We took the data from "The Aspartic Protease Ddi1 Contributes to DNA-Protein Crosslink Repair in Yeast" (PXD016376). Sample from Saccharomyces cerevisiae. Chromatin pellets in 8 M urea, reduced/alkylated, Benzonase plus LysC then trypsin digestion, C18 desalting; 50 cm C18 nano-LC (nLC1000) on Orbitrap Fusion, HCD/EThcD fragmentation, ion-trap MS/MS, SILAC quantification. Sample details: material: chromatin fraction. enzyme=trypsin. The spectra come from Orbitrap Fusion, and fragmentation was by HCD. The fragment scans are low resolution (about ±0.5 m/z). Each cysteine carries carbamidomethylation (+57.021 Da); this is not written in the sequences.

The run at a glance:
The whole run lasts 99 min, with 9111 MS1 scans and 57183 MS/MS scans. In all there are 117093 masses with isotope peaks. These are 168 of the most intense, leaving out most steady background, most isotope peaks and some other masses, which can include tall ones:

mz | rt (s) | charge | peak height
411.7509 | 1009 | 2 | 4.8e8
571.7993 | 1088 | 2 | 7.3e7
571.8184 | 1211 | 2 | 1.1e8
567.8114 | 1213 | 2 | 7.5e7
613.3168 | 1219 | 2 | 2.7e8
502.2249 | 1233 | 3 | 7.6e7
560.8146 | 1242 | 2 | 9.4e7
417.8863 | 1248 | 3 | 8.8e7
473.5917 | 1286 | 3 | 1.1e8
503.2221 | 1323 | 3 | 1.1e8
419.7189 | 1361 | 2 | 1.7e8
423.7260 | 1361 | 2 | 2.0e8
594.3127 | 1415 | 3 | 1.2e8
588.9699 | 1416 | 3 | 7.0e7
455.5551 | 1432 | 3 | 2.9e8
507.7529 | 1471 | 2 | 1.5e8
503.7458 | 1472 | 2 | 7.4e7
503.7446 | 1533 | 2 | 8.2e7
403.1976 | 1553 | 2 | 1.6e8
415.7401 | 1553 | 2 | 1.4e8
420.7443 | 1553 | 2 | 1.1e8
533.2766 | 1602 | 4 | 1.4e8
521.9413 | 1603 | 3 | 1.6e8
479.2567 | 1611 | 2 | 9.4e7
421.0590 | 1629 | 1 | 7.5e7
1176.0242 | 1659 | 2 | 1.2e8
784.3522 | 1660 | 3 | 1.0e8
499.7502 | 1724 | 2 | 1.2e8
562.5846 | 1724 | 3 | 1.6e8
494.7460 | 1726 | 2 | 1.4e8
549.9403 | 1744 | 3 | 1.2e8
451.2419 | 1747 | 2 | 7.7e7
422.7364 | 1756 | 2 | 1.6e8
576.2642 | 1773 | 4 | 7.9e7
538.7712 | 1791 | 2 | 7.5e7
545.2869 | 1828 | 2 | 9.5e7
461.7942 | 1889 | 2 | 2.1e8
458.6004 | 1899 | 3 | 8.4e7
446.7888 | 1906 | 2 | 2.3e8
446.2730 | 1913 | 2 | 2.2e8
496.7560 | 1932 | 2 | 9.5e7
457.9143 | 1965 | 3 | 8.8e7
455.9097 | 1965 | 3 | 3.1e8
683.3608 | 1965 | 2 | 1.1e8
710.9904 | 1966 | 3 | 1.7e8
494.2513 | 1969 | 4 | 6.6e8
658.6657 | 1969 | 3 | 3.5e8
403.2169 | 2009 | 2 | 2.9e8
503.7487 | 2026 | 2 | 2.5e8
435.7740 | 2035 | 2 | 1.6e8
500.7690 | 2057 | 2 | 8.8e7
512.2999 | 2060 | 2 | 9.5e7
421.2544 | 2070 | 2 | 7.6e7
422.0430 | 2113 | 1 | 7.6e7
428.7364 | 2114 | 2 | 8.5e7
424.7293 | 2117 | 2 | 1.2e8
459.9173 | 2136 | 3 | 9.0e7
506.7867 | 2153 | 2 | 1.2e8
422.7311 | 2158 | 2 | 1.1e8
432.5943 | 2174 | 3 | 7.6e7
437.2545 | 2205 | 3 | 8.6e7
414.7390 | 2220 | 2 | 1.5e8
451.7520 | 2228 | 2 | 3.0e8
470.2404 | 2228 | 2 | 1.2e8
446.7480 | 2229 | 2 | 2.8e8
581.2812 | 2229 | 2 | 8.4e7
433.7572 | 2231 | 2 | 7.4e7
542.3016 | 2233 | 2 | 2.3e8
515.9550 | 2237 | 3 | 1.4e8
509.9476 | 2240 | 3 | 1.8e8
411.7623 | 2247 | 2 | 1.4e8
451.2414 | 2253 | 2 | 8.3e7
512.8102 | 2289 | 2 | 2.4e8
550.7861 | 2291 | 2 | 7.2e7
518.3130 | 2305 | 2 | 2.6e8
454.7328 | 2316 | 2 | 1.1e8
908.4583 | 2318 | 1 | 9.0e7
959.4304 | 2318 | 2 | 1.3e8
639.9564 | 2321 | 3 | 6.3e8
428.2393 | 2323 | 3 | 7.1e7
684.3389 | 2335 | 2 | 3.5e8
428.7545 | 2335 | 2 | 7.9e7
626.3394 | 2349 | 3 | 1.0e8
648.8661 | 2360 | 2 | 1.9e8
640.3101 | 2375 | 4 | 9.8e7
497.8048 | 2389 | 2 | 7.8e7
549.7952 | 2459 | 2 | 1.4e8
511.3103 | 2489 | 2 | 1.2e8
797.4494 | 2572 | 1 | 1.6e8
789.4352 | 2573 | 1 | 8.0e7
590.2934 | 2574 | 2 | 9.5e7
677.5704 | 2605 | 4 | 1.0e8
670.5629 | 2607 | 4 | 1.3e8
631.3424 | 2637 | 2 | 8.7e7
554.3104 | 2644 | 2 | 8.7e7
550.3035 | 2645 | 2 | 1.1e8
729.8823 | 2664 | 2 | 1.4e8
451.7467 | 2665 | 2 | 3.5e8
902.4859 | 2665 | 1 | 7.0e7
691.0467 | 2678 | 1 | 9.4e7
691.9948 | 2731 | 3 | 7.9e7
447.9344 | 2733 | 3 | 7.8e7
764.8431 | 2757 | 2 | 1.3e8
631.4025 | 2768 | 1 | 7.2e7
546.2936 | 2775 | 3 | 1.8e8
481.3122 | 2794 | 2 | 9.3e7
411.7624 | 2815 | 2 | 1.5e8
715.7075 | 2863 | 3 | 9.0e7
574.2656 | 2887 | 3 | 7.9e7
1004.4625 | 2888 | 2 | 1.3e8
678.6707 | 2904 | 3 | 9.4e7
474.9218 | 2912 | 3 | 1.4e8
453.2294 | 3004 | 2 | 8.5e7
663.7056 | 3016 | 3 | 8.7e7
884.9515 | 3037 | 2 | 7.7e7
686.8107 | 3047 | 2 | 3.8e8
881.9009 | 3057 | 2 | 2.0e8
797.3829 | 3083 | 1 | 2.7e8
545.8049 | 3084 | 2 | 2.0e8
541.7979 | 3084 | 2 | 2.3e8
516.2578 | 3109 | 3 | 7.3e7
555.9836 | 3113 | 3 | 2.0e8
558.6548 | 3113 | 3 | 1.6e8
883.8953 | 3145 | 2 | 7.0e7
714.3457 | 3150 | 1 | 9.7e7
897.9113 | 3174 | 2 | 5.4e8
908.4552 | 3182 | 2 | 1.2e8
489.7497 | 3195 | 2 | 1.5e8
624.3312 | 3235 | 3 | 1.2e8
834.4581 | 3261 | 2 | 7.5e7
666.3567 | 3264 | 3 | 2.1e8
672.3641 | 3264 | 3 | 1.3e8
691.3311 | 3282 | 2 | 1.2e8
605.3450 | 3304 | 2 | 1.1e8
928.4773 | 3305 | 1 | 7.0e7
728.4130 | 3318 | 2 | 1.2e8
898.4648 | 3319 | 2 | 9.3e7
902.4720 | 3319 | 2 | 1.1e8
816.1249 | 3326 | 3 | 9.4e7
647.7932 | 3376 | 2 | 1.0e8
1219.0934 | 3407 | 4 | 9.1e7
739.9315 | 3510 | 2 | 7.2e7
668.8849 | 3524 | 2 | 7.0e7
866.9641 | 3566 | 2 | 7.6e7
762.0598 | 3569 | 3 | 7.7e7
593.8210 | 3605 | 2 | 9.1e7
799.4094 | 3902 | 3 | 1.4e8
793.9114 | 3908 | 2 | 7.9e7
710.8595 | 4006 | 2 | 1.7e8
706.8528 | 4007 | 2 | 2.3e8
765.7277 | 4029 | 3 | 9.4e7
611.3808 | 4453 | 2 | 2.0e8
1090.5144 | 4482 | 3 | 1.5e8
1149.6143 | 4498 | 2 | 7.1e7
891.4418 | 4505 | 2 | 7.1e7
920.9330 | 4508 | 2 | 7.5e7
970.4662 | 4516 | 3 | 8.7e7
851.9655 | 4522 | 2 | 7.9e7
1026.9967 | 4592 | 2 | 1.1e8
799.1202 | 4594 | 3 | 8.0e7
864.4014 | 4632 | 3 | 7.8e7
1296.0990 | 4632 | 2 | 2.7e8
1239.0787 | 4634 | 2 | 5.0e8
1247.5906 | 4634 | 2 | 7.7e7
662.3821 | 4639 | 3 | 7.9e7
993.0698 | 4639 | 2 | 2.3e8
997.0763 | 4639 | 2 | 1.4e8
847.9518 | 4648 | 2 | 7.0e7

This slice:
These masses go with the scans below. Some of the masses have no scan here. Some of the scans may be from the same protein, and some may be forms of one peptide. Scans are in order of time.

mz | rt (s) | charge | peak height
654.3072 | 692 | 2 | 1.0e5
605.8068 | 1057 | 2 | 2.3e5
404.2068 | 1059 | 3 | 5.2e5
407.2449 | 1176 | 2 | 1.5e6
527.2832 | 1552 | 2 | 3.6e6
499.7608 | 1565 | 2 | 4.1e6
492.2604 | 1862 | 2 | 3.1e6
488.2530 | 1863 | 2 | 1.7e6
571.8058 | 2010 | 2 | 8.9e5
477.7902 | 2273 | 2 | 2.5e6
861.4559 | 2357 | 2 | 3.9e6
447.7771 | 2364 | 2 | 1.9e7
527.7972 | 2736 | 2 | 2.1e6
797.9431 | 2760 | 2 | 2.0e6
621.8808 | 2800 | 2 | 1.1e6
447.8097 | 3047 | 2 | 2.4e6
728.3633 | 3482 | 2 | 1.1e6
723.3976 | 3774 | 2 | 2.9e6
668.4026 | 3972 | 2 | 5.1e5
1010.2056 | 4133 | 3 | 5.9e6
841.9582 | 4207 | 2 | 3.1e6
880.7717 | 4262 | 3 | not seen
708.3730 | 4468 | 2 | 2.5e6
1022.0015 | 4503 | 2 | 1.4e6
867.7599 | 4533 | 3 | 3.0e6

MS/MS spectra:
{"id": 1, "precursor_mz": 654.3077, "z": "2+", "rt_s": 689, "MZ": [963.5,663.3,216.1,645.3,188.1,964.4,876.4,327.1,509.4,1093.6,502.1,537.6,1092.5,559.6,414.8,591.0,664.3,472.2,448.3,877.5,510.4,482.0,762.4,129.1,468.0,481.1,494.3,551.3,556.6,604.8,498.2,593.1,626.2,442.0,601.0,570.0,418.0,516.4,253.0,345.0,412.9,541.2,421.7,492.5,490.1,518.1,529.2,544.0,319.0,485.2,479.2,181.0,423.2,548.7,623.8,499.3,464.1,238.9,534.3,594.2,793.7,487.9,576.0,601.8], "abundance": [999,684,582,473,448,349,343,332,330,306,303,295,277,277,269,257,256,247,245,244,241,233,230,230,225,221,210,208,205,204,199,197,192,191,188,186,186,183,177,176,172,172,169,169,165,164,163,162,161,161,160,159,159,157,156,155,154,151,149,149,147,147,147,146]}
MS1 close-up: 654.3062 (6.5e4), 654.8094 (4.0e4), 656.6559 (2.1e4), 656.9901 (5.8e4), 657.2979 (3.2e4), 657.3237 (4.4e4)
Interpretation: NTESNVSQEATK [firm]
From: DNA repair protein RAD2 (RAD2, P07276)
Fragment annotation:
m/z 319.0: y3
m/z 448.3: y4
m/z 663.3: y6
m/z 762.4: y7
m/z 876.4: y8
m/z 963.5: y9
m/z 1092.5: y10
m/z 216.1: b2
m/z 345.0: b3
m/z 129.1: y1-H2O
m/z 327.1: b3-H2O
m/z 529.2: b5-NH3
m/z 188.1: a2
m/z 664.3: y6 isotope
m/z 877.5: y8 isotope
m/z 964.4: y9 isotope

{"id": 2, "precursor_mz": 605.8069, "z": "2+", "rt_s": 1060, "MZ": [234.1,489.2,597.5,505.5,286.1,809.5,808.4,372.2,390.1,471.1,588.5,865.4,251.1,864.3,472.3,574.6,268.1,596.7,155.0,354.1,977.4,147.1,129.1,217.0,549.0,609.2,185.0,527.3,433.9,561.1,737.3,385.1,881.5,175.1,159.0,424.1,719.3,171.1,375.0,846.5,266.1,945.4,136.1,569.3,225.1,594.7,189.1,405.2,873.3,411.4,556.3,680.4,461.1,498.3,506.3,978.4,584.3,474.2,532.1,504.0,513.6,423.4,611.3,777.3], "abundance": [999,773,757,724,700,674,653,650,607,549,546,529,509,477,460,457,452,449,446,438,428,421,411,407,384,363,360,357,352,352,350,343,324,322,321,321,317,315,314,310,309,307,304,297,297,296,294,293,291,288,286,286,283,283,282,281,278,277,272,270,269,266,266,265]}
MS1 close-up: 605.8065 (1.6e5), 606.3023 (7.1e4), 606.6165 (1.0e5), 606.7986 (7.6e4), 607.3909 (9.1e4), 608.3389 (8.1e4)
Interpretation: VRDYENSISK [good]
From: Cohesin subunit SCC3 (IRR1, P40541)
Fragment annotation:
m/z 147.1: y1
m/z 234.1: y2
m/z 556.3: y9^2
m/z 777.3: b6
m/z 864.3: b7
m/z 977.4: b8
m/z 129.1: y1-H2O
m/z 354.1: b3-NH3
m/z 596.7: p-H2O^2
m/z 136.1: imm. Y
m/z 978.4: b8 isotope

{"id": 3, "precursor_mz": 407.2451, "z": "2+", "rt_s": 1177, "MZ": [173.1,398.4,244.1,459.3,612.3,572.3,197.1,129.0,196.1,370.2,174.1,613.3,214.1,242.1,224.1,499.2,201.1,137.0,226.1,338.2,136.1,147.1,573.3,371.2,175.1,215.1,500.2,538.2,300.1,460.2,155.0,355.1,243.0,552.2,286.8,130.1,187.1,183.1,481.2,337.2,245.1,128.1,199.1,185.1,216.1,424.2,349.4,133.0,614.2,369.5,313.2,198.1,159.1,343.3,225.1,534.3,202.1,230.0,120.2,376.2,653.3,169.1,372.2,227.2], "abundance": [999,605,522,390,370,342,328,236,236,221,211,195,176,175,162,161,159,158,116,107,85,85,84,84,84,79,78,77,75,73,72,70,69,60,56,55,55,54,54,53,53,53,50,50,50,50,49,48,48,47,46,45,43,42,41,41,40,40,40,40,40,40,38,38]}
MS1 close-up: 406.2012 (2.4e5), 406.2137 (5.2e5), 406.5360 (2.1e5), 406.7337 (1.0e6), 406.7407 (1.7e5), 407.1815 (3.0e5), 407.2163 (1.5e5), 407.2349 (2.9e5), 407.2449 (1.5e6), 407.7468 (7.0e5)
Interpretation: QIISQPK [firm]
From: Vacuolar protein sorting-associated protein 1 (VPS1, P21576)
Fragment annotation:
m/z 147.1: y1
m/z 244.1: y2
m/z 459.3: y4
m/z 572.3: y5
m/z 242.1: b2
m/z 129.0: y1-H2O
m/z 226.1: y2-H2O
m/z 224.1: b2-H2O
m/z 337.2: b3-H2O
m/z 338.2: b3-NH3
m/z 424.2: b4-H2O
m/z 552.2: b5-H2O
m/z 214.1: a2
m/z 398.4: p-H2O^2
m/z 460.2: y4 isotope
m/z 573.3: y5 isotope

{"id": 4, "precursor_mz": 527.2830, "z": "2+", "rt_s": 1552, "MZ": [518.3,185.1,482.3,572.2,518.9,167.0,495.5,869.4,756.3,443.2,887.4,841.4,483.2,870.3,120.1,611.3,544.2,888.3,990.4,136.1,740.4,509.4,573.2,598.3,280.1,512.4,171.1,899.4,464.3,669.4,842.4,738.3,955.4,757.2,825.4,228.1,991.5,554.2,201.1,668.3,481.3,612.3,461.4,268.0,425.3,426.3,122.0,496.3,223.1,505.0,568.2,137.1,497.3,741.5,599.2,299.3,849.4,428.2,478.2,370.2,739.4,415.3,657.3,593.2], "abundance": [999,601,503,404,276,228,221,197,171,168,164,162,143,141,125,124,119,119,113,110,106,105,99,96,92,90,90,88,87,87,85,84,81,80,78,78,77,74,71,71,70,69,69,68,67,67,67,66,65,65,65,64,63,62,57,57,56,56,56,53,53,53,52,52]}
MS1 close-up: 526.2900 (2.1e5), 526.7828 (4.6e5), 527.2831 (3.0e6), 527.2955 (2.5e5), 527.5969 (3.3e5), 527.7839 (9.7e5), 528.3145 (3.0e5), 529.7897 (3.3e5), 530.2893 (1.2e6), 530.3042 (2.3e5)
Interpretation: R(+10)FEEPSLR(+10) [firm]
From: Vacuolar protein sorting-associated protein 1 (VPS1, P21576)
Fragment annotation:
m/z 185.1: y1
m/z 482.3: y4
m/z 611.3: y5
m/z 740.4: y6
m/z 887.4: y7
m/z 443.2: b3
m/z 572.2: b4
m/z 669.4: b5
m/z 756.3: b6
m/z 869.4: b7
m/z 167.0: y1-H2O
m/z 280.1: y2-H2O
m/z 464.3: y4-H2O
m/z 554.2: b4-H2O
m/z 738.3: b6-H2O
m/z 415.3: a3
m/z 544.2: a4
m/z 841.4: a7
m/z 518.3: p-H2O^2
m/z 120.1: imm. F
m/z 483.2: y4 isotope
m/z 573.2: b4 isotope
m/z 741.5: y6 isotope
m/z 757.2: b6 isotope
m/z 888.3: y7 isotope

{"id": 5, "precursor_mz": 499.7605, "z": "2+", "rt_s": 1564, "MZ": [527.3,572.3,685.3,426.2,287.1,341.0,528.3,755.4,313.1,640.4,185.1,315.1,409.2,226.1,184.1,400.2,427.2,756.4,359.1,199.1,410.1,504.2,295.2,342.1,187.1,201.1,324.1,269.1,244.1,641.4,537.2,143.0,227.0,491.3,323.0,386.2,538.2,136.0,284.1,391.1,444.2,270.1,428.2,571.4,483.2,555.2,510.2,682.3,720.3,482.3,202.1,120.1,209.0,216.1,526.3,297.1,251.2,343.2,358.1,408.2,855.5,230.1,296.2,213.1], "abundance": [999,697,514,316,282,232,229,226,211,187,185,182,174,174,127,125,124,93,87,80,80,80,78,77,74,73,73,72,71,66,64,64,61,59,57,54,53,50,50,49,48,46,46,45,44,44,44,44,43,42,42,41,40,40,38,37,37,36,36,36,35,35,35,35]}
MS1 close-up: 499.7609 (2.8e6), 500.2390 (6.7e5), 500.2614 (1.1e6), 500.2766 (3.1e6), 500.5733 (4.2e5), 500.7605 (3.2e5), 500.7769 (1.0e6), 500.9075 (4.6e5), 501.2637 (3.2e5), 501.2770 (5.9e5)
Interpretation: ENDITIQR(+10) [firm]
From: Vacuolar protein sorting-associated protein 1 (VPS1, P21576)
Fragment annotation:
m/z 185.1: y1
m/z 313.1: y2
m/z 426.2: y3
m/z 527.3: y4
m/z 640.4: y5
m/z 755.4: y6
m/z 244.1: b2
m/z 359.1: b3
m/z 295.2: y2-H2O
m/z 408.2: y3-H2O
m/z 409.2: y3-NH3
m/z 510.2: y4-NH3
m/z 226.1: b2-H2O
m/z 341.0: b3-H2O
m/z 555.2: b5-H2O
m/z 216.1: a2
m/z 444.2: a4
m/z 427.2: y3 isotope
m/z 528.3: y4 isotope
m/z 641.4: y5 isotope
m/z 756.4: y6 isotope

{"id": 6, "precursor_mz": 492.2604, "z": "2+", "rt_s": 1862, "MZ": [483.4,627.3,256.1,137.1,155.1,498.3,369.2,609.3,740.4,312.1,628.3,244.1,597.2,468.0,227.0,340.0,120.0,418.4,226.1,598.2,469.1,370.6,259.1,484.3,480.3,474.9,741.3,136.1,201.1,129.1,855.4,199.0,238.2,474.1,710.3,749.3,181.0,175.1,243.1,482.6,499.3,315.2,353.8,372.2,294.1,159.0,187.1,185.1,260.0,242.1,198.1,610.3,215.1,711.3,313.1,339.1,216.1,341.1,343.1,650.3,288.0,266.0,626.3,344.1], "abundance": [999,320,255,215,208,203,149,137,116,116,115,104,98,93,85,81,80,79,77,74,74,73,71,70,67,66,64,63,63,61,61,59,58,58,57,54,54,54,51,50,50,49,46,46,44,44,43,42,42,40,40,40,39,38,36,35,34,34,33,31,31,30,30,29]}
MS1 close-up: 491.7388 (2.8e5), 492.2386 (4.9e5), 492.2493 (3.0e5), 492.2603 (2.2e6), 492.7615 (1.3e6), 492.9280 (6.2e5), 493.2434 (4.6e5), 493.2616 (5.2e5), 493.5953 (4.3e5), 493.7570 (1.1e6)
Interpretation: QDIEELTK(+8) [firm]
From: Vacuolar protein sorting-associated protein 1 (VPS1, P21576)
Fragment annotation:
m/z 155.1: y1
m/z 256.1: y2
m/z 369.2: y3
m/z 498.3: y4
m/z 627.3: y5
m/z 740.4: y6
m/z 855.4: y7
m/z 244.1: b2
m/z 137.1: y1-H2O
m/z 238.2: y2-H2O
m/z 480.3: y4-H2O
m/z 609.3: y5-H2O
m/z 226.1: b2-H2O
m/z 227.0: b2-NH3
m/z 339.1: b3-H2O
m/z 340.0: b3-NH3
m/z 597.2: b5-H2O
m/z 710.3: b6-H2O
m/z 483.4: p-H2O^2
m/z 499.3: y4 isotope
m/z 628.3: y5 isotope
m/z 741.3: y6 isotope

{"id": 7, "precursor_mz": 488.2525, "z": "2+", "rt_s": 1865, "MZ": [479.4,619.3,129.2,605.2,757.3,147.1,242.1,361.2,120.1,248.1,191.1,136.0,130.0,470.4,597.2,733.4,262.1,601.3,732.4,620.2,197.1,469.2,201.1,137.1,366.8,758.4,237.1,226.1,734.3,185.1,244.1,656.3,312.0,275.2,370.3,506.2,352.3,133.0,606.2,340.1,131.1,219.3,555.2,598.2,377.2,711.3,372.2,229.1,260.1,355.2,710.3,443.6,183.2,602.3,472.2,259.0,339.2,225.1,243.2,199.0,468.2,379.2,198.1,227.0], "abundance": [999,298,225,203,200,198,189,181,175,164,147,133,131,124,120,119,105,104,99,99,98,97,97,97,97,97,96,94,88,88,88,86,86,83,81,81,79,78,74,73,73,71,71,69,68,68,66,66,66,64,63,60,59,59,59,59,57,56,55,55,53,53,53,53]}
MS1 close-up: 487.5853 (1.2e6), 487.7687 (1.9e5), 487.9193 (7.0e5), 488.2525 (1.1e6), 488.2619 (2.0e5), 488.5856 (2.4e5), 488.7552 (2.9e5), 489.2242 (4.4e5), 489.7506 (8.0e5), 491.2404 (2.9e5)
Compared with scan 6, this peptide measures about 8.02 Da lighter. The peaks in common include scan 6's b2. Moved by the same mass: scan 6's y1 to 147.1, y2 to 248.1, y3 to 361.2, y5 to 619.3, y6 to 732.4.
Interpretation: QDIEELTK [firm]
From: Vacuolar protein sorting-associated protein 1 (VPS1, P21576)
Fragment annotation:
m/z 147.1: y1
m/z 248.1: y2
m/z 361.2: y3
m/z 619.3: y5
m/z 732.4: y6
m/z 366.8: y6^2
m/z 244.1: b2
m/z 129.2: y1-H2O
m/z 472.2: y4-H2O
m/z 601.3: y5-H2O
m/z 226.1: b2-H2O
m/z 339.2: b3-H2O
m/z 340.1: b3-NH3
m/z 468.2: b4-H2O
m/z 469.2: b4-NH3
m/z 597.2: b5-H2O
m/z 710.3: b6-H2O
m/z 711.3: b6-NH3
m/z 479.4: p-H2O^2
m/z 620.2: y5 isotope

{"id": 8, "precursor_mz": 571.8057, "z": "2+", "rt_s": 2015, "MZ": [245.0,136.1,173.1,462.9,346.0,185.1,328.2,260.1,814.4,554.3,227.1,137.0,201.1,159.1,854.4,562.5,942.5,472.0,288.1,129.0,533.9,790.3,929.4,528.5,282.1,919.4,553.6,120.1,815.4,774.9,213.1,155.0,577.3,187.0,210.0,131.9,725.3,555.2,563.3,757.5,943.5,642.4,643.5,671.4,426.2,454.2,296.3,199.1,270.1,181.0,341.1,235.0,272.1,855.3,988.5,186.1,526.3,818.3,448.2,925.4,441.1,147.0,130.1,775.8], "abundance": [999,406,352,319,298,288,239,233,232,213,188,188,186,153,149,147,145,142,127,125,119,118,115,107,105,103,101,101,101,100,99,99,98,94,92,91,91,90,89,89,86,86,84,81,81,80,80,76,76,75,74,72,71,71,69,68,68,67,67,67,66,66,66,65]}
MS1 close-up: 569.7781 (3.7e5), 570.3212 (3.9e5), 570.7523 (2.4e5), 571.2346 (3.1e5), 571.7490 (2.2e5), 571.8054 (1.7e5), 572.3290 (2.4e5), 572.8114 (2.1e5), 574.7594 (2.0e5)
Interpretation: SLQGDSGLISR(+10) [firm]
From: Sodium/potassium exporting P-type ATPase 1 (ENA1, P13587) (or a close relative)
Fragment annotation:
m/z 185.1: y1
m/z 272.1: y2
m/z 642.4: y6
m/z 757.5: y7
m/z 814.4: y8
m/z 942.5: y9
m/z 472.0: y9^2
m/z 528.5: y10^2
m/z 201.1: b2
m/z 925.4: y9-NH3
m/z 462.9: y9-H2O^2
m/z 854.4: b9-NH3
m/z 173.1: a2
m/z 815.4: y8 isotope
m/z 855.3: b9-NH3 isotope
m/z 943.5: y9 isotope

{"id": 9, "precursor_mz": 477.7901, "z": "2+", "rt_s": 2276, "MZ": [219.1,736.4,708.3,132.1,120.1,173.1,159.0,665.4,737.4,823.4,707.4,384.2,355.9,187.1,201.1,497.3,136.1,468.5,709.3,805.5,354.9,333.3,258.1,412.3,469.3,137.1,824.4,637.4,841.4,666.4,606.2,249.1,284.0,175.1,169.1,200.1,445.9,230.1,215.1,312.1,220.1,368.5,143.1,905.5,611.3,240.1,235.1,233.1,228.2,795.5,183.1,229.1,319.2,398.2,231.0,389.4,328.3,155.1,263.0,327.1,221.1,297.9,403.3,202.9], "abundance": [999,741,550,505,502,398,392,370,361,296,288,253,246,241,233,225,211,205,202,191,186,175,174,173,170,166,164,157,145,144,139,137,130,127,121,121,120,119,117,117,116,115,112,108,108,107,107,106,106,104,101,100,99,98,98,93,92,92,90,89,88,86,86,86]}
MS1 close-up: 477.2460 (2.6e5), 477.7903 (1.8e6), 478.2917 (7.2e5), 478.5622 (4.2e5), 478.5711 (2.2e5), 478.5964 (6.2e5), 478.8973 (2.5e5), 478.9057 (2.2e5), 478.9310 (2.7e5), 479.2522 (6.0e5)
Interpretation: LNRLPAASL [firm]
From: Large ribosomal subunit protein uL14A (RPL23A, P0CX41)
Fragment annotation:
m/z 132.1: y1
m/z 219.1: y2
m/z 841.4: y8
m/z 228.2: b2
m/z 384.2: b3
m/z 497.3: b4
m/z 665.4: b6
m/z 736.4: b7
m/z 823.4: b8
m/z 201.1: y2-H2O
m/z 805.5: b8-H2O
m/z 200.1: a2
m/z 666.4: b6 isotope
m/z 737.4: b7 isotope

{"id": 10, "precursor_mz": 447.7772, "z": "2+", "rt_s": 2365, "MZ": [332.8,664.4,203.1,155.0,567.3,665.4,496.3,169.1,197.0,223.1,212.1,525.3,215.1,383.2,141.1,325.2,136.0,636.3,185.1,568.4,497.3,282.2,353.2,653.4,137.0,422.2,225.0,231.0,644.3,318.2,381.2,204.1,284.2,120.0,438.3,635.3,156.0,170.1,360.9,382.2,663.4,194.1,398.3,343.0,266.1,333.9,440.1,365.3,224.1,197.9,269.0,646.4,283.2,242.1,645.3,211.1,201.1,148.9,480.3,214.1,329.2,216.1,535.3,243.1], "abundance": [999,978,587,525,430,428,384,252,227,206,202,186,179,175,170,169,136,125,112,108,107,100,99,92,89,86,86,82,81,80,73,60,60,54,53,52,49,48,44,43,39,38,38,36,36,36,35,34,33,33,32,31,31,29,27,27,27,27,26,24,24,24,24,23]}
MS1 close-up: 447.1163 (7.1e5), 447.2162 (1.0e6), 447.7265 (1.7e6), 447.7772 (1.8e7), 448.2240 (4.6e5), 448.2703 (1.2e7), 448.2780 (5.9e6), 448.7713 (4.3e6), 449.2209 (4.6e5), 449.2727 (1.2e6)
Interpretation: VMPAIVVR(+10) [firm]
From: Large ribosomal subunit protein uL14A (RPL23A, P0CX41)
Fragment annotation:
m/z 185.1: y1
m/z 284.2: y2
m/z 383.2: y3
m/z 496.3: y4
m/z 567.3: y5
m/z 664.4: y6
m/z 332.8: y6^2
m/z 231.0: b2
m/z 266.1: y2-H2O
m/z 365.3: y3-H2O
m/z 646.4: y6-H2O
m/z 381.2: b4-H2O
m/z 203.1: a2
m/z 497.3: y4 isotope
m/z 568.4: y5 isotope
m/z 665.4: y6 isotope

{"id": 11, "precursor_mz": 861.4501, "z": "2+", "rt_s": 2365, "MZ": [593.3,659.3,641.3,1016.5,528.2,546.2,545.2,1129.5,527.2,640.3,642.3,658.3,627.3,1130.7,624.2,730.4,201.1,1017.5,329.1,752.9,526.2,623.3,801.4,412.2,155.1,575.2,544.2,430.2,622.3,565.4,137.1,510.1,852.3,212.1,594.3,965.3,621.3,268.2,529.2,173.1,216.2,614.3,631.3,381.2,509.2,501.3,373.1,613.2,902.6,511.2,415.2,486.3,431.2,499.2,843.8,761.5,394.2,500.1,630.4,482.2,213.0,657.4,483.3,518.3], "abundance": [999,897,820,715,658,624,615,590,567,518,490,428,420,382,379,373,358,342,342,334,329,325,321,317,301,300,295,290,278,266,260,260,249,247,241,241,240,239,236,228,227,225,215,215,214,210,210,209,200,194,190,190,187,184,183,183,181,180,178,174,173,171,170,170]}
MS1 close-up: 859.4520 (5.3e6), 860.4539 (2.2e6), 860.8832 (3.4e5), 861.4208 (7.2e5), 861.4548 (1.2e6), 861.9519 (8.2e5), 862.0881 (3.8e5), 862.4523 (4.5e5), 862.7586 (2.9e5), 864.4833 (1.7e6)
Interpretation: AEQTYINTAHPDLLK(+8) [firm]
From: Vacuolar protein sorting-associated protein 1 (VPS1, P21576)
Fragment annotation:
m/z 155.1: y1
m/z 268.2: y2
m/z 381.2: y3
m/z 593.3: y5
m/z 730.4: y6
m/z 801.4: y7
m/z 902.6: y8
m/z 1016.5: y9
m/z 761.5: y13^2
m/z 201.1: b2
m/z 329.1: b3
m/z 430.2: b4
m/z 137.1: y1-H2O
m/z 412.2: b4-H2O
m/z 575.2: b5-H2O
m/z 173.1: a2
m/z 1129.5: b10 or y10
m/z 852.3: p-H2O^2
m/z 594.3: y5 isotope
m/z 1017.5: y9 isotope

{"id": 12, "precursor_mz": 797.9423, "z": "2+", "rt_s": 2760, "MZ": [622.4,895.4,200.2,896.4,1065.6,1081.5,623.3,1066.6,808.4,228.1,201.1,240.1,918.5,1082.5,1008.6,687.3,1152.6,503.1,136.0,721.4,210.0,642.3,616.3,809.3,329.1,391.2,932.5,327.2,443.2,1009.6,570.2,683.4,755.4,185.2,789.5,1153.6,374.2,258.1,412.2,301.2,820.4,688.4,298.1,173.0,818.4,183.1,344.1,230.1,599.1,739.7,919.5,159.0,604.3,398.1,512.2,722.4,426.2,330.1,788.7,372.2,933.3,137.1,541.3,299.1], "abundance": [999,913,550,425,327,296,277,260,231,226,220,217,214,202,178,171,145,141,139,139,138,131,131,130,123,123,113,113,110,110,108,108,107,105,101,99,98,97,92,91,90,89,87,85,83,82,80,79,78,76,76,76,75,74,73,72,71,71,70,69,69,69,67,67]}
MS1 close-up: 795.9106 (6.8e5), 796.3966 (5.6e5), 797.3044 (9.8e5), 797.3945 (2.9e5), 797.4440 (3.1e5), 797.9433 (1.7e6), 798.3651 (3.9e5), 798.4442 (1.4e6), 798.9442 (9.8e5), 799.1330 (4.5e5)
Interpretation: VTGANSGISSVPINLR(+10) [firm]
From: Vacuolar protein sorting-associated protein 1 (VPS1, P21576)
Fragment annotation:
m/z 185.2: y1
m/z 298.1: y2
m/z 412.2: y3
m/z 622.4: y5
m/z 721.4: y6
m/z 808.4: y7
m/z 895.4: y8
m/z 1008.6: y9
m/z 1065.6: y10
m/z 1152.6: y11
m/z 201.1: b2
m/z 258.1: b3
m/z 329.1: b4
m/z 443.2: b5
m/z 604.3: y5-H2O
m/z 183.1: b2-H2O
m/z 240.1: b3-H2O
m/z 426.2: b5-NH3
m/z 512.2: b6-H2O
m/z 570.2: b7-NH3
m/z 683.4: b8-NH3
m/z 173.0: a2
m/z 230.1: a3
m/z 301.2: a4
m/z 623.3: y5 isotope
m/z 722.4: y6 isotope
m/z 809.3: y7 isotope
m/z 896.4: y8 isotope
m/z 1009.6: y9 isotope
m/z 1066.6: y10 isotope
m/z 1153.6: y11 isotope

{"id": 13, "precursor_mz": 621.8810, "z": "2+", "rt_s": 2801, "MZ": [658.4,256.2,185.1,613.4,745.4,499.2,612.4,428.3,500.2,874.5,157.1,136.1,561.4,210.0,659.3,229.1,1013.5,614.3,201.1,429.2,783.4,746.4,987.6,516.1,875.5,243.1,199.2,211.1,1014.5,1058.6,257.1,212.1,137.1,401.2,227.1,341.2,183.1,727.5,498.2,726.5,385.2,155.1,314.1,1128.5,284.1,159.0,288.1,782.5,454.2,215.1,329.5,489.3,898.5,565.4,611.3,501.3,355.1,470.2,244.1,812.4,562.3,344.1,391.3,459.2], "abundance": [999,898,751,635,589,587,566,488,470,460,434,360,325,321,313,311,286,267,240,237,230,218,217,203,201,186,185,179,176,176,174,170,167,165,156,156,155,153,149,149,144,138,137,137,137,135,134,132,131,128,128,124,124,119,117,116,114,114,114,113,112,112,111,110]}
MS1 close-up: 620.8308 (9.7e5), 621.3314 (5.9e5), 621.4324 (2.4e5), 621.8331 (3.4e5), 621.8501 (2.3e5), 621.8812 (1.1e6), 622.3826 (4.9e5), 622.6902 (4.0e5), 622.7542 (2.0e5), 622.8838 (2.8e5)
Interpretation: LAALESPPPVLK(+8) [firm]
From: Vacuolar protein sorting-associated protein 1 (VPS1, P21576)
Fragment annotation:
m/z 155.1: y1
m/z 561.4: y5
m/z 658.4: y6
m/z 745.4: y7
m/z 874.5: y8
m/z 987.6: y9
m/z 1058.6: y10
m/z 565.4: y11^2
m/z 185.1: b2
m/z 256.2: b3
m/z 498.2: b5
m/z 727.5: y7-H2O
m/z 157.1: a2
m/z 341.2: a4
m/z 470.2: a5
m/z 562.3: y5 isotope
m/z 659.3: y6 isotope
m/z 746.4: y7 isotope
m/z 875.5: y8 isotope

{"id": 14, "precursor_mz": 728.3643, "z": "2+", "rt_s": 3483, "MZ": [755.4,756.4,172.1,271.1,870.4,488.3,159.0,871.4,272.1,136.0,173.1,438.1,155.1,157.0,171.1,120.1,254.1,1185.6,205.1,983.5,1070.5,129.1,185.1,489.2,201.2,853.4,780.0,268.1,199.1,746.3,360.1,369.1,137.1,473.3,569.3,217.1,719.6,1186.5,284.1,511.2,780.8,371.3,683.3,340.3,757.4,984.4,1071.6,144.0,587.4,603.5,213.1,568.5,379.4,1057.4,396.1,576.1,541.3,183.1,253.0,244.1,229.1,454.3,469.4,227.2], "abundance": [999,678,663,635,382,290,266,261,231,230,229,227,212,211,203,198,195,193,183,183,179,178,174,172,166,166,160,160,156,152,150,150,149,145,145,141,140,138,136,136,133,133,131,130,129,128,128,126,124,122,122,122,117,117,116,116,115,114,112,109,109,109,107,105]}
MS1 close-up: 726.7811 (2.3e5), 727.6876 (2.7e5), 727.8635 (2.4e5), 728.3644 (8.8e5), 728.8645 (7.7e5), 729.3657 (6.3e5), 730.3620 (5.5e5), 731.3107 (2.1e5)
Interpretation: NGVDSLDPFDQIK(+8) [firm]
From: Vacuolar protein sorting-associated protein 1 (VPS1, P21576)
Fragment annotation:
m/z 268.1: y2
m/z 396.1: y3
m/z 511.2: y4
m/z 755.4: y6
m/z 870.4: y7
m/z 983.5: y8
m/z 1070.5: y9
m/z 1185.6: y10
m/z 172.1: b2
m/z 271.1: b3
m/z 853.4: y7-NH3
m/z 253.0: b3-H2O
m/z 254.1: b3-NH3
m/z 369.1: b4-NH3
m/z 569.3: b6-NH3
m/z 683.3: b7-H2O
m/z 144.0: a2
m/z 155.1: y1 or b2-NH3
m/z 719.6: p-H2O^2
m/z 120.1: imm. F
m/z 871.4: y7 isotope
m/z 984.4: y8 isotope
m/z 1071.6: y9 isotope
m/z 1186.5: y10 isotope

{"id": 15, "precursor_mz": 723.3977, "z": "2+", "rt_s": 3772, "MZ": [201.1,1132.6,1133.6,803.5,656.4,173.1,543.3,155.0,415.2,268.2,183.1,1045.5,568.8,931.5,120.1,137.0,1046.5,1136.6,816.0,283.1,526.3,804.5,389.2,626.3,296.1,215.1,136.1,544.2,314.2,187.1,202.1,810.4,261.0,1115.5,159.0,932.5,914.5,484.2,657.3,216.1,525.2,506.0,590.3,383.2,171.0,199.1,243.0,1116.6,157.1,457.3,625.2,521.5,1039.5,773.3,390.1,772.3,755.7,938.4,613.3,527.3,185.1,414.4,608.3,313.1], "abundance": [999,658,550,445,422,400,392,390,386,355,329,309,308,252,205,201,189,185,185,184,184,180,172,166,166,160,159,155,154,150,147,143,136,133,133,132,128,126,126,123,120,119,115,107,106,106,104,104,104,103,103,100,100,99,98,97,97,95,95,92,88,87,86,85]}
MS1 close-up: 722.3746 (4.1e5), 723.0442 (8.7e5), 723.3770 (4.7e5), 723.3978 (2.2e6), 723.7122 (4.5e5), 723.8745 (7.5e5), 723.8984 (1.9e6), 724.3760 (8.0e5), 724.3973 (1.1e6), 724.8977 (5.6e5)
Interpretation: EAISNQFIQFLK(+8) [firm]
From: Vacuolar protein sorting-associated protein 1 (VPS1, P21576)
Fragment annotation:
m/z 155.0: y1
m/z 268.2: y2
m/z 415.2: y3
m/z 543.3: y4
m/z 656.4: y5
m/z 803.5: y6
m/z 931.5: y7
m/z 1045.5: y8
m/z 1132.6: y9
m/z 201.1: b2
m/z 314.2: b3
m/z 137.0: y1-H2O
m/z 525.2: y4-H2O
m/z 526.3: y4-NH3
m/z 914.5: y7-NH3
m/z 183.1: b2-H2O
m/z 296.1: b3-H2O
m/z 383.2: b4-H2O
m/z 625.2: b6-H2O
m/z 626.3: b6-NH3
m/z 772.3: b7-H2O
m/z 773.3: b7-NH3
m/z 173.1: a2
m/z 120.1: imm. F
m/z 544.2: y4 isotope
m/z 657.3: y5 isotope
m/z 804.5: y6 isotope
m/z 932.5: y7 isotope
m/z 1046.5: y8 isotope
m/z 1133.6: y9 isotope

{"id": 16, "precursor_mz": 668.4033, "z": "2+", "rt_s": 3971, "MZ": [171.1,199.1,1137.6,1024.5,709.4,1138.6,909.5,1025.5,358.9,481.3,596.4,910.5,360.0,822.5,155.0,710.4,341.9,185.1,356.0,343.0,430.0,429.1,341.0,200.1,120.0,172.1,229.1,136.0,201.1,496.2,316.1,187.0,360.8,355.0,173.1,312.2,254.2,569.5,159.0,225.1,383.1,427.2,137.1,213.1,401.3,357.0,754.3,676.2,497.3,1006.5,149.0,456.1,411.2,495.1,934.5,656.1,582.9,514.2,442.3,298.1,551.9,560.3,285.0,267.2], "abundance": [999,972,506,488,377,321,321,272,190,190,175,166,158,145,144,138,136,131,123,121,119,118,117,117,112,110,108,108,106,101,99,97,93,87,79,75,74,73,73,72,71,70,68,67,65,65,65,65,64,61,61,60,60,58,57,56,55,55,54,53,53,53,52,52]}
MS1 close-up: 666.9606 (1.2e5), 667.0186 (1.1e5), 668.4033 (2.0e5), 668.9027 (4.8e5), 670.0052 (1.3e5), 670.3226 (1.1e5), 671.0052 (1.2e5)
Interpretation: VVIDSIIDNIVK(+8) [firm]
From: Cohesin subunit SCC3 (IRR1, P40541)
Fragment annotation:
m/z 155.0: y1
m/z 254.2: y2
m/z 481.3: y4
m/z 596.4: y5
m/z 709.4: y6
m/z 822.5: y7
m/z 909.5: y8
m/z 1024.5: y9
m/z 1137.6: y10
m/z 569.5: y10^2
m/z 199.1: b2
m/z 312.2: b3
m/z 427.2: b4
m/z 514.2: b5
m/z 1006.5: y9-H2O
m/z 560.3: y10-H2O^2
m/z 496.2: b5-H2O
m/z 171.1: a2
m/z 710.4: y6 isotope
m/z 910.5: y8 isotope
m/z 1025.5: y9 isotope
m/z 1138.6: y10 isotope

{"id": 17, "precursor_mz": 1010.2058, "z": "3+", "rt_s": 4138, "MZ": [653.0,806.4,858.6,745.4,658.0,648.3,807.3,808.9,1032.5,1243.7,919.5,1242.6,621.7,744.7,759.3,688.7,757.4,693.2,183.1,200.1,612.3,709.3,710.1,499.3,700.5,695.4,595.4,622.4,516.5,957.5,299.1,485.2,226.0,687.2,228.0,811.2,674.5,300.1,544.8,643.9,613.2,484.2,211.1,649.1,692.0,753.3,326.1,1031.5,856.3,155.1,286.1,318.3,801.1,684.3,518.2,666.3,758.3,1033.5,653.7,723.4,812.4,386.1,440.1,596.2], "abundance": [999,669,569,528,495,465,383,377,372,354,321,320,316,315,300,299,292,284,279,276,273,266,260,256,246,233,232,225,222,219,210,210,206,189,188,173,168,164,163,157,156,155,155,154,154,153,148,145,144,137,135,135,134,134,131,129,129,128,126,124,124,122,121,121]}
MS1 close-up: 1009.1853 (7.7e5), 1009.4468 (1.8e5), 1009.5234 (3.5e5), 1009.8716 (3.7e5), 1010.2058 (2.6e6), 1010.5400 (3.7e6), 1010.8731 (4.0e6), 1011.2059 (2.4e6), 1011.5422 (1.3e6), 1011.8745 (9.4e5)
Interpretation: LQDALAPLGGGSQSPIDLPQITVVGSQSSGK(+8) [good]
From: Vacuolar protein sorting-associated protein 1 (VPS1, P21576)
Fragment annotation:
m/z 155.1: y1
m/z 299.1: y3
m/z 386.1: y4
m/z 658.0: y7
m/z 757.4: y8
m/z 856.3: y9
m/z 957.5: y10
m/z 612.3: b6
m/z 709.3: b7
m/z 811.2: b17^2
m/z 919.5: b10-NH3
m/z 744.7: b16-H2O^2
m/z 648.3: y13^2 or b14^2
m/z 753.3: b16^2 or y15-H2O^2
m/z 858.6: b18-H2O^2 or y17-H2O^2
m/z 758.3: y8 isotope

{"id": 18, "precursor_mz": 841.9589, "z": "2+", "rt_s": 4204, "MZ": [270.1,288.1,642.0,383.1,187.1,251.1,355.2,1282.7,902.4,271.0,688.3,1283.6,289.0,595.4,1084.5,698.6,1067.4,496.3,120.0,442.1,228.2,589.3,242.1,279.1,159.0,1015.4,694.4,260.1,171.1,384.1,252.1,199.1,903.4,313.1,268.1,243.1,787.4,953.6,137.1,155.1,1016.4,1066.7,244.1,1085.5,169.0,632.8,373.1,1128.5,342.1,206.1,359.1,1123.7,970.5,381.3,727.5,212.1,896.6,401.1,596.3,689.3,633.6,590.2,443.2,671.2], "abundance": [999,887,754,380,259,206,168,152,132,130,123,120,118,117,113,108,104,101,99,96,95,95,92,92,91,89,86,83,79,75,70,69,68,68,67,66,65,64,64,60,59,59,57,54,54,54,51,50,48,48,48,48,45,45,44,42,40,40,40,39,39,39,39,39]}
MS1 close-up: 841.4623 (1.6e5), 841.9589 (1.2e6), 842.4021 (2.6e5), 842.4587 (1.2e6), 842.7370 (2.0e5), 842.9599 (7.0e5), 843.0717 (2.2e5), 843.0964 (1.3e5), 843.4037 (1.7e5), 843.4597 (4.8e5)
Interpretation: DATIPTNEFVVDIIK(+8) [firm]
From: Vacuolar protein sorting-associated protein 1 (VPS1, P21576)
Fragment annotation:
m/z 155.1: y1
m/z 268.1: y2
m/z 381.3: y3
m/z 496.3: y4
m/z 595.4: y5
m/z 694.4: y6
m/z 970.5: y8
m/z 1084.5: y9
m/z 1282.7: y11
m/z 642.0: y11^2
m/z 698.6: y12^2
m/z 187.1: b2
m/z 288.1: b3
m/z 401.1: b4
m/z 137.1: y1-H2O
m/z 251.1: y2-NH3
m/z 1066.7: y9-H2O
m/z 169.0: b2-H2O
m/z 270.1: b3-H2O
m/z 383.1: b4-H2O
m/z 159.0: a2
m/z 260.1: a3
m/z 373.1: a4
m/z 120.0: imm. F
m/z 596.3: y5 isotope
m/z 1085.5: y9 isotope
m/z 1283.6: y11 isotope

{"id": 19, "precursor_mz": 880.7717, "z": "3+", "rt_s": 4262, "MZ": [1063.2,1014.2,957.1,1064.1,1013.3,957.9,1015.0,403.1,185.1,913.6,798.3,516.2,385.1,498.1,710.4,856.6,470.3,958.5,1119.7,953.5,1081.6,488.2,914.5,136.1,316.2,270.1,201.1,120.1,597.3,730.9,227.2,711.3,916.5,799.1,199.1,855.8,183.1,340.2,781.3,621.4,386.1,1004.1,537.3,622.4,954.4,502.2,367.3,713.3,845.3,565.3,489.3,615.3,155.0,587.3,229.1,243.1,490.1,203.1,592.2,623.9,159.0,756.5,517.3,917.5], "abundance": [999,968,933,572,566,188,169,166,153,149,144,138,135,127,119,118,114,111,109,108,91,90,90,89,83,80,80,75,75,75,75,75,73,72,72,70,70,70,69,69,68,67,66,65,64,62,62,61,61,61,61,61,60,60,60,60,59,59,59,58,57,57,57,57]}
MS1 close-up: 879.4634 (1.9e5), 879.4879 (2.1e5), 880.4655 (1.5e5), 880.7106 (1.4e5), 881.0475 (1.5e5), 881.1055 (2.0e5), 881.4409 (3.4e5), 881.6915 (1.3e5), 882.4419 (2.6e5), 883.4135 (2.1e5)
Interpretation: EASDIVLSDDNFASILNAVEEGR(+10)R(+10) [good]
From: Sodium/potassium exporting P-type ATPase 1 (ENA1, P13587) (or a close relative)
Fragment annotation:
m/z 185.1: y1
m/z 537.3: y4
m/z 798.3: y14^2
m/z 855.8: y15^2
m/z 913.6: y16^2
m/z 957.1: y17^2
m/z 1013.3: y18^2
m/z 1063.2: y19^2
m/z 1119.7: y20^2
m/z 201.1: b2
m/z 403.1: b4
m/z 516.2: b5
m/z 615.3: b6
m/z 183.1: b2-H2O
m/z 270.1: b3-H2O
m/z 385.1: b4-H2O
m/z 498.1: b5-H2O
m/z 597.3: b6-H2O
m/z 710.4: b7-H2O
m/z 488.2: a5
m/z 120.1: imm. F
m/z 517.3: b5 isotope

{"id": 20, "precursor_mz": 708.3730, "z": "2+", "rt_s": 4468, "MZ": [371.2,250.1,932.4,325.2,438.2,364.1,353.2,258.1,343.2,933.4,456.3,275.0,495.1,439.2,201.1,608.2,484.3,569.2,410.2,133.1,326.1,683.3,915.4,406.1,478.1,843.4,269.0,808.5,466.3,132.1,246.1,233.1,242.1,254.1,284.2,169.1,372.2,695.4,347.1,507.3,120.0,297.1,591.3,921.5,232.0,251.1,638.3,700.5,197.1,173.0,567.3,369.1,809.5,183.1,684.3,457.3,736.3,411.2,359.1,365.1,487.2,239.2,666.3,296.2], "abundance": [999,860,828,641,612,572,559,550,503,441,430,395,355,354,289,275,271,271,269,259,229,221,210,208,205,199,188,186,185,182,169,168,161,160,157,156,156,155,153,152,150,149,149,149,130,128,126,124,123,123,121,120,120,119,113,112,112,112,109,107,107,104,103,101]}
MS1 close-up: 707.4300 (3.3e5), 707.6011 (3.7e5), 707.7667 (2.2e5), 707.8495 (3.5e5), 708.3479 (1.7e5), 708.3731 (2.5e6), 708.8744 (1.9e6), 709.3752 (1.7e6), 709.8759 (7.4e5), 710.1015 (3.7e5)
Interpretation: ISLGLPVGAIMNCA [firm]
From: Large ribosomal subunit protein uL14A (RPL23A, P0CX41)
Fragment annotation:
m/z 250.1: y2
m/z 364.1: y3
m/z 495.1: y4
m/z 608.2: y5
m/z 736.3: y7
m/z 932.4: y9
m/z 201.1: b2
m/z 371.2: b4
m/z 484.3: b5
m/z 808.5: b9
m/z 921.5: b10
m/z 232.0: y2-H2O
m/z 347.1: y3-NH3
m/z 478.1: y4-NH3
m/z 915.4: y9-NH3
m/z 183.1: b2-H2O
m/z 296.2: b3-H2O
m/z 353.2: b4-H2O
m/z 466.3: b5-H2O
m/z 173.0: a2
m/z 343.2: a4
m/z 456.3: a5
m/z 365.1: y3 isotope
m/z 372.2: b4 isotope
m/z 809.5: b9 isotope
m/z 933.4: y9 isotope

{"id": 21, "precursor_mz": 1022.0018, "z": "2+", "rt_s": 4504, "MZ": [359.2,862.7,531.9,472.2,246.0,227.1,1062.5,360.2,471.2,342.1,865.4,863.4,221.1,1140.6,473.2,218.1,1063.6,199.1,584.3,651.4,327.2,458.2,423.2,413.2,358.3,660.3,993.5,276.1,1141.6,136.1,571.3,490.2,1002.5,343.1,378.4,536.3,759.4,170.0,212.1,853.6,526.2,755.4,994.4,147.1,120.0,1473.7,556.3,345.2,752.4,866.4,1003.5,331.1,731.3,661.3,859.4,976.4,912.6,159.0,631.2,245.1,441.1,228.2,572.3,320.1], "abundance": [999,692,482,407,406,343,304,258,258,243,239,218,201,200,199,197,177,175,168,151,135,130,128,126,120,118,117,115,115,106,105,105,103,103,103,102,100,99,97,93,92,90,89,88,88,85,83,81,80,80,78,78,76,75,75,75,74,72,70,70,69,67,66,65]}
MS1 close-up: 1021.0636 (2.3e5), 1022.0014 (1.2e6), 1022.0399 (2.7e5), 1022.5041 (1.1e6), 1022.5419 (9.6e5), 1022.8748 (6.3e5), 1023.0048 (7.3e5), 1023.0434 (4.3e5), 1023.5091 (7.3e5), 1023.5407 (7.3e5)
Interpretation: YGVPEDELFQTIDLFEK [firm]
From: Transgelin (SCP1, Q08873)
Fragment annotation:
m/z 147.1: y1
m/z 276.1: y2
m/z 423.2: y3
m/z 536.3: y4
m/z 651.4: y5
m/z 865.4: y7
m/z 993.5: y8
m/z 1140.6: y9
m/z 571.3: y9^2
m/z 862.7: y14^2
m/z 221.1: b2
m/z 320.1: b3
m/z 976.4: y8-NH3
m/z 853.6: y14-H2O^2
m/z 120.0: imm. F
m/z 866.4: y7 isotope
m/z 994.4: y8 isotope
m/z 1141.6: y9 isotope

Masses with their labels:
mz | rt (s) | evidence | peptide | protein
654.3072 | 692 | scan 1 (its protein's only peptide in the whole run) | NTESNVSQEATK | RAD2 (rests on one peptide)
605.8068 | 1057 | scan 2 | VRDYENSISK | IRR1
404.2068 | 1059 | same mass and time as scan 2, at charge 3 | VRDYENSISK | IRR1
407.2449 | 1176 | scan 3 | QIISQPK | VPS1
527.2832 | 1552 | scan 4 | R(+10)FEEPSLR(+10) | VPS1
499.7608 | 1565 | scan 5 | ENDITIQR(+10) | VPS1
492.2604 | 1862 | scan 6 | QDIEELTK(+8) | VPS1
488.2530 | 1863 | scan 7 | QDIEELTK | VPS1
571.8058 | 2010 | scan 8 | SLQGDSGLISR(+10) | ENA1 (or a close relative)
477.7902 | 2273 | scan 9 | LNRLPAASL | RPL23A
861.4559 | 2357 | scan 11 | AEQTYINTAHPDLLK(+8) | VPS1
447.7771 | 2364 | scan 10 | VMPAIVVR(+10) | RPL23A
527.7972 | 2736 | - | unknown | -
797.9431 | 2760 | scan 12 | VTGANSGISSVPINLR(+10) | VPS1
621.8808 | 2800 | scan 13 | LAALESPPPVLK(+8) | VPS1
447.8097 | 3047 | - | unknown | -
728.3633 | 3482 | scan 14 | NGVDSLDPFDQIK(+8) | VPS1
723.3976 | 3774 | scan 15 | EAISNQFIQFLK(+8) | VPS1
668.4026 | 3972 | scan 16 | VVIDSIIDNIVK(+8) | IRR1
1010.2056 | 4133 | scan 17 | LQDALAPLGGGSQSPIDLPQITVVGSQSSGK(+8) | VPS1
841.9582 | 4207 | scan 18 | DATIPTNEFVVDIIK(+8) | VPS1
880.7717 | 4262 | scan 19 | EASDIVLSDDNFASILNAVEEGR(+10)R(+10) | ENA1 (or a close relative)
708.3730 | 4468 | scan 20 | ISLGLPVGAIMNCA | RPL23A
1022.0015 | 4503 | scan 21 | YGVPEDELFQTIDLFEK | SCP1
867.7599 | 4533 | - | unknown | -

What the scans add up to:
- Scans 2 and 16: 2 peptides of Cohesin subunit SCC3 (IRR1, P40541). These scans cover residues 353-364 and 878-887 of its 1150 residues.
- Scans 3, 4, 5, 6, 7, 11, 12, 13, 14, 15, 17 and 18: 11 peptides of Vacuolar protein sorting-associated protein 1 (VPS1, P21576). These scans cover residues 12-42, 150-165, 411-423, 458-465, 480-486, 495-536, 594-605 and 668-683 of its 704 residues.
- Scans 8 and 19: 2 peptides of Sodium/potassium exporting P-type ATPase 1 (ENA1, P13587). These scans cover residues 239-249 and 784-807 of its 1091 residues. Each could also come from a close relative.
- Scans 9, 10 and 20: 3 peptides of Large ribosomal subunit protein uL14A (RPL23A, P0CX41). These scans cover residues 13-26, 46-54 and 73-80 of its 137 residues.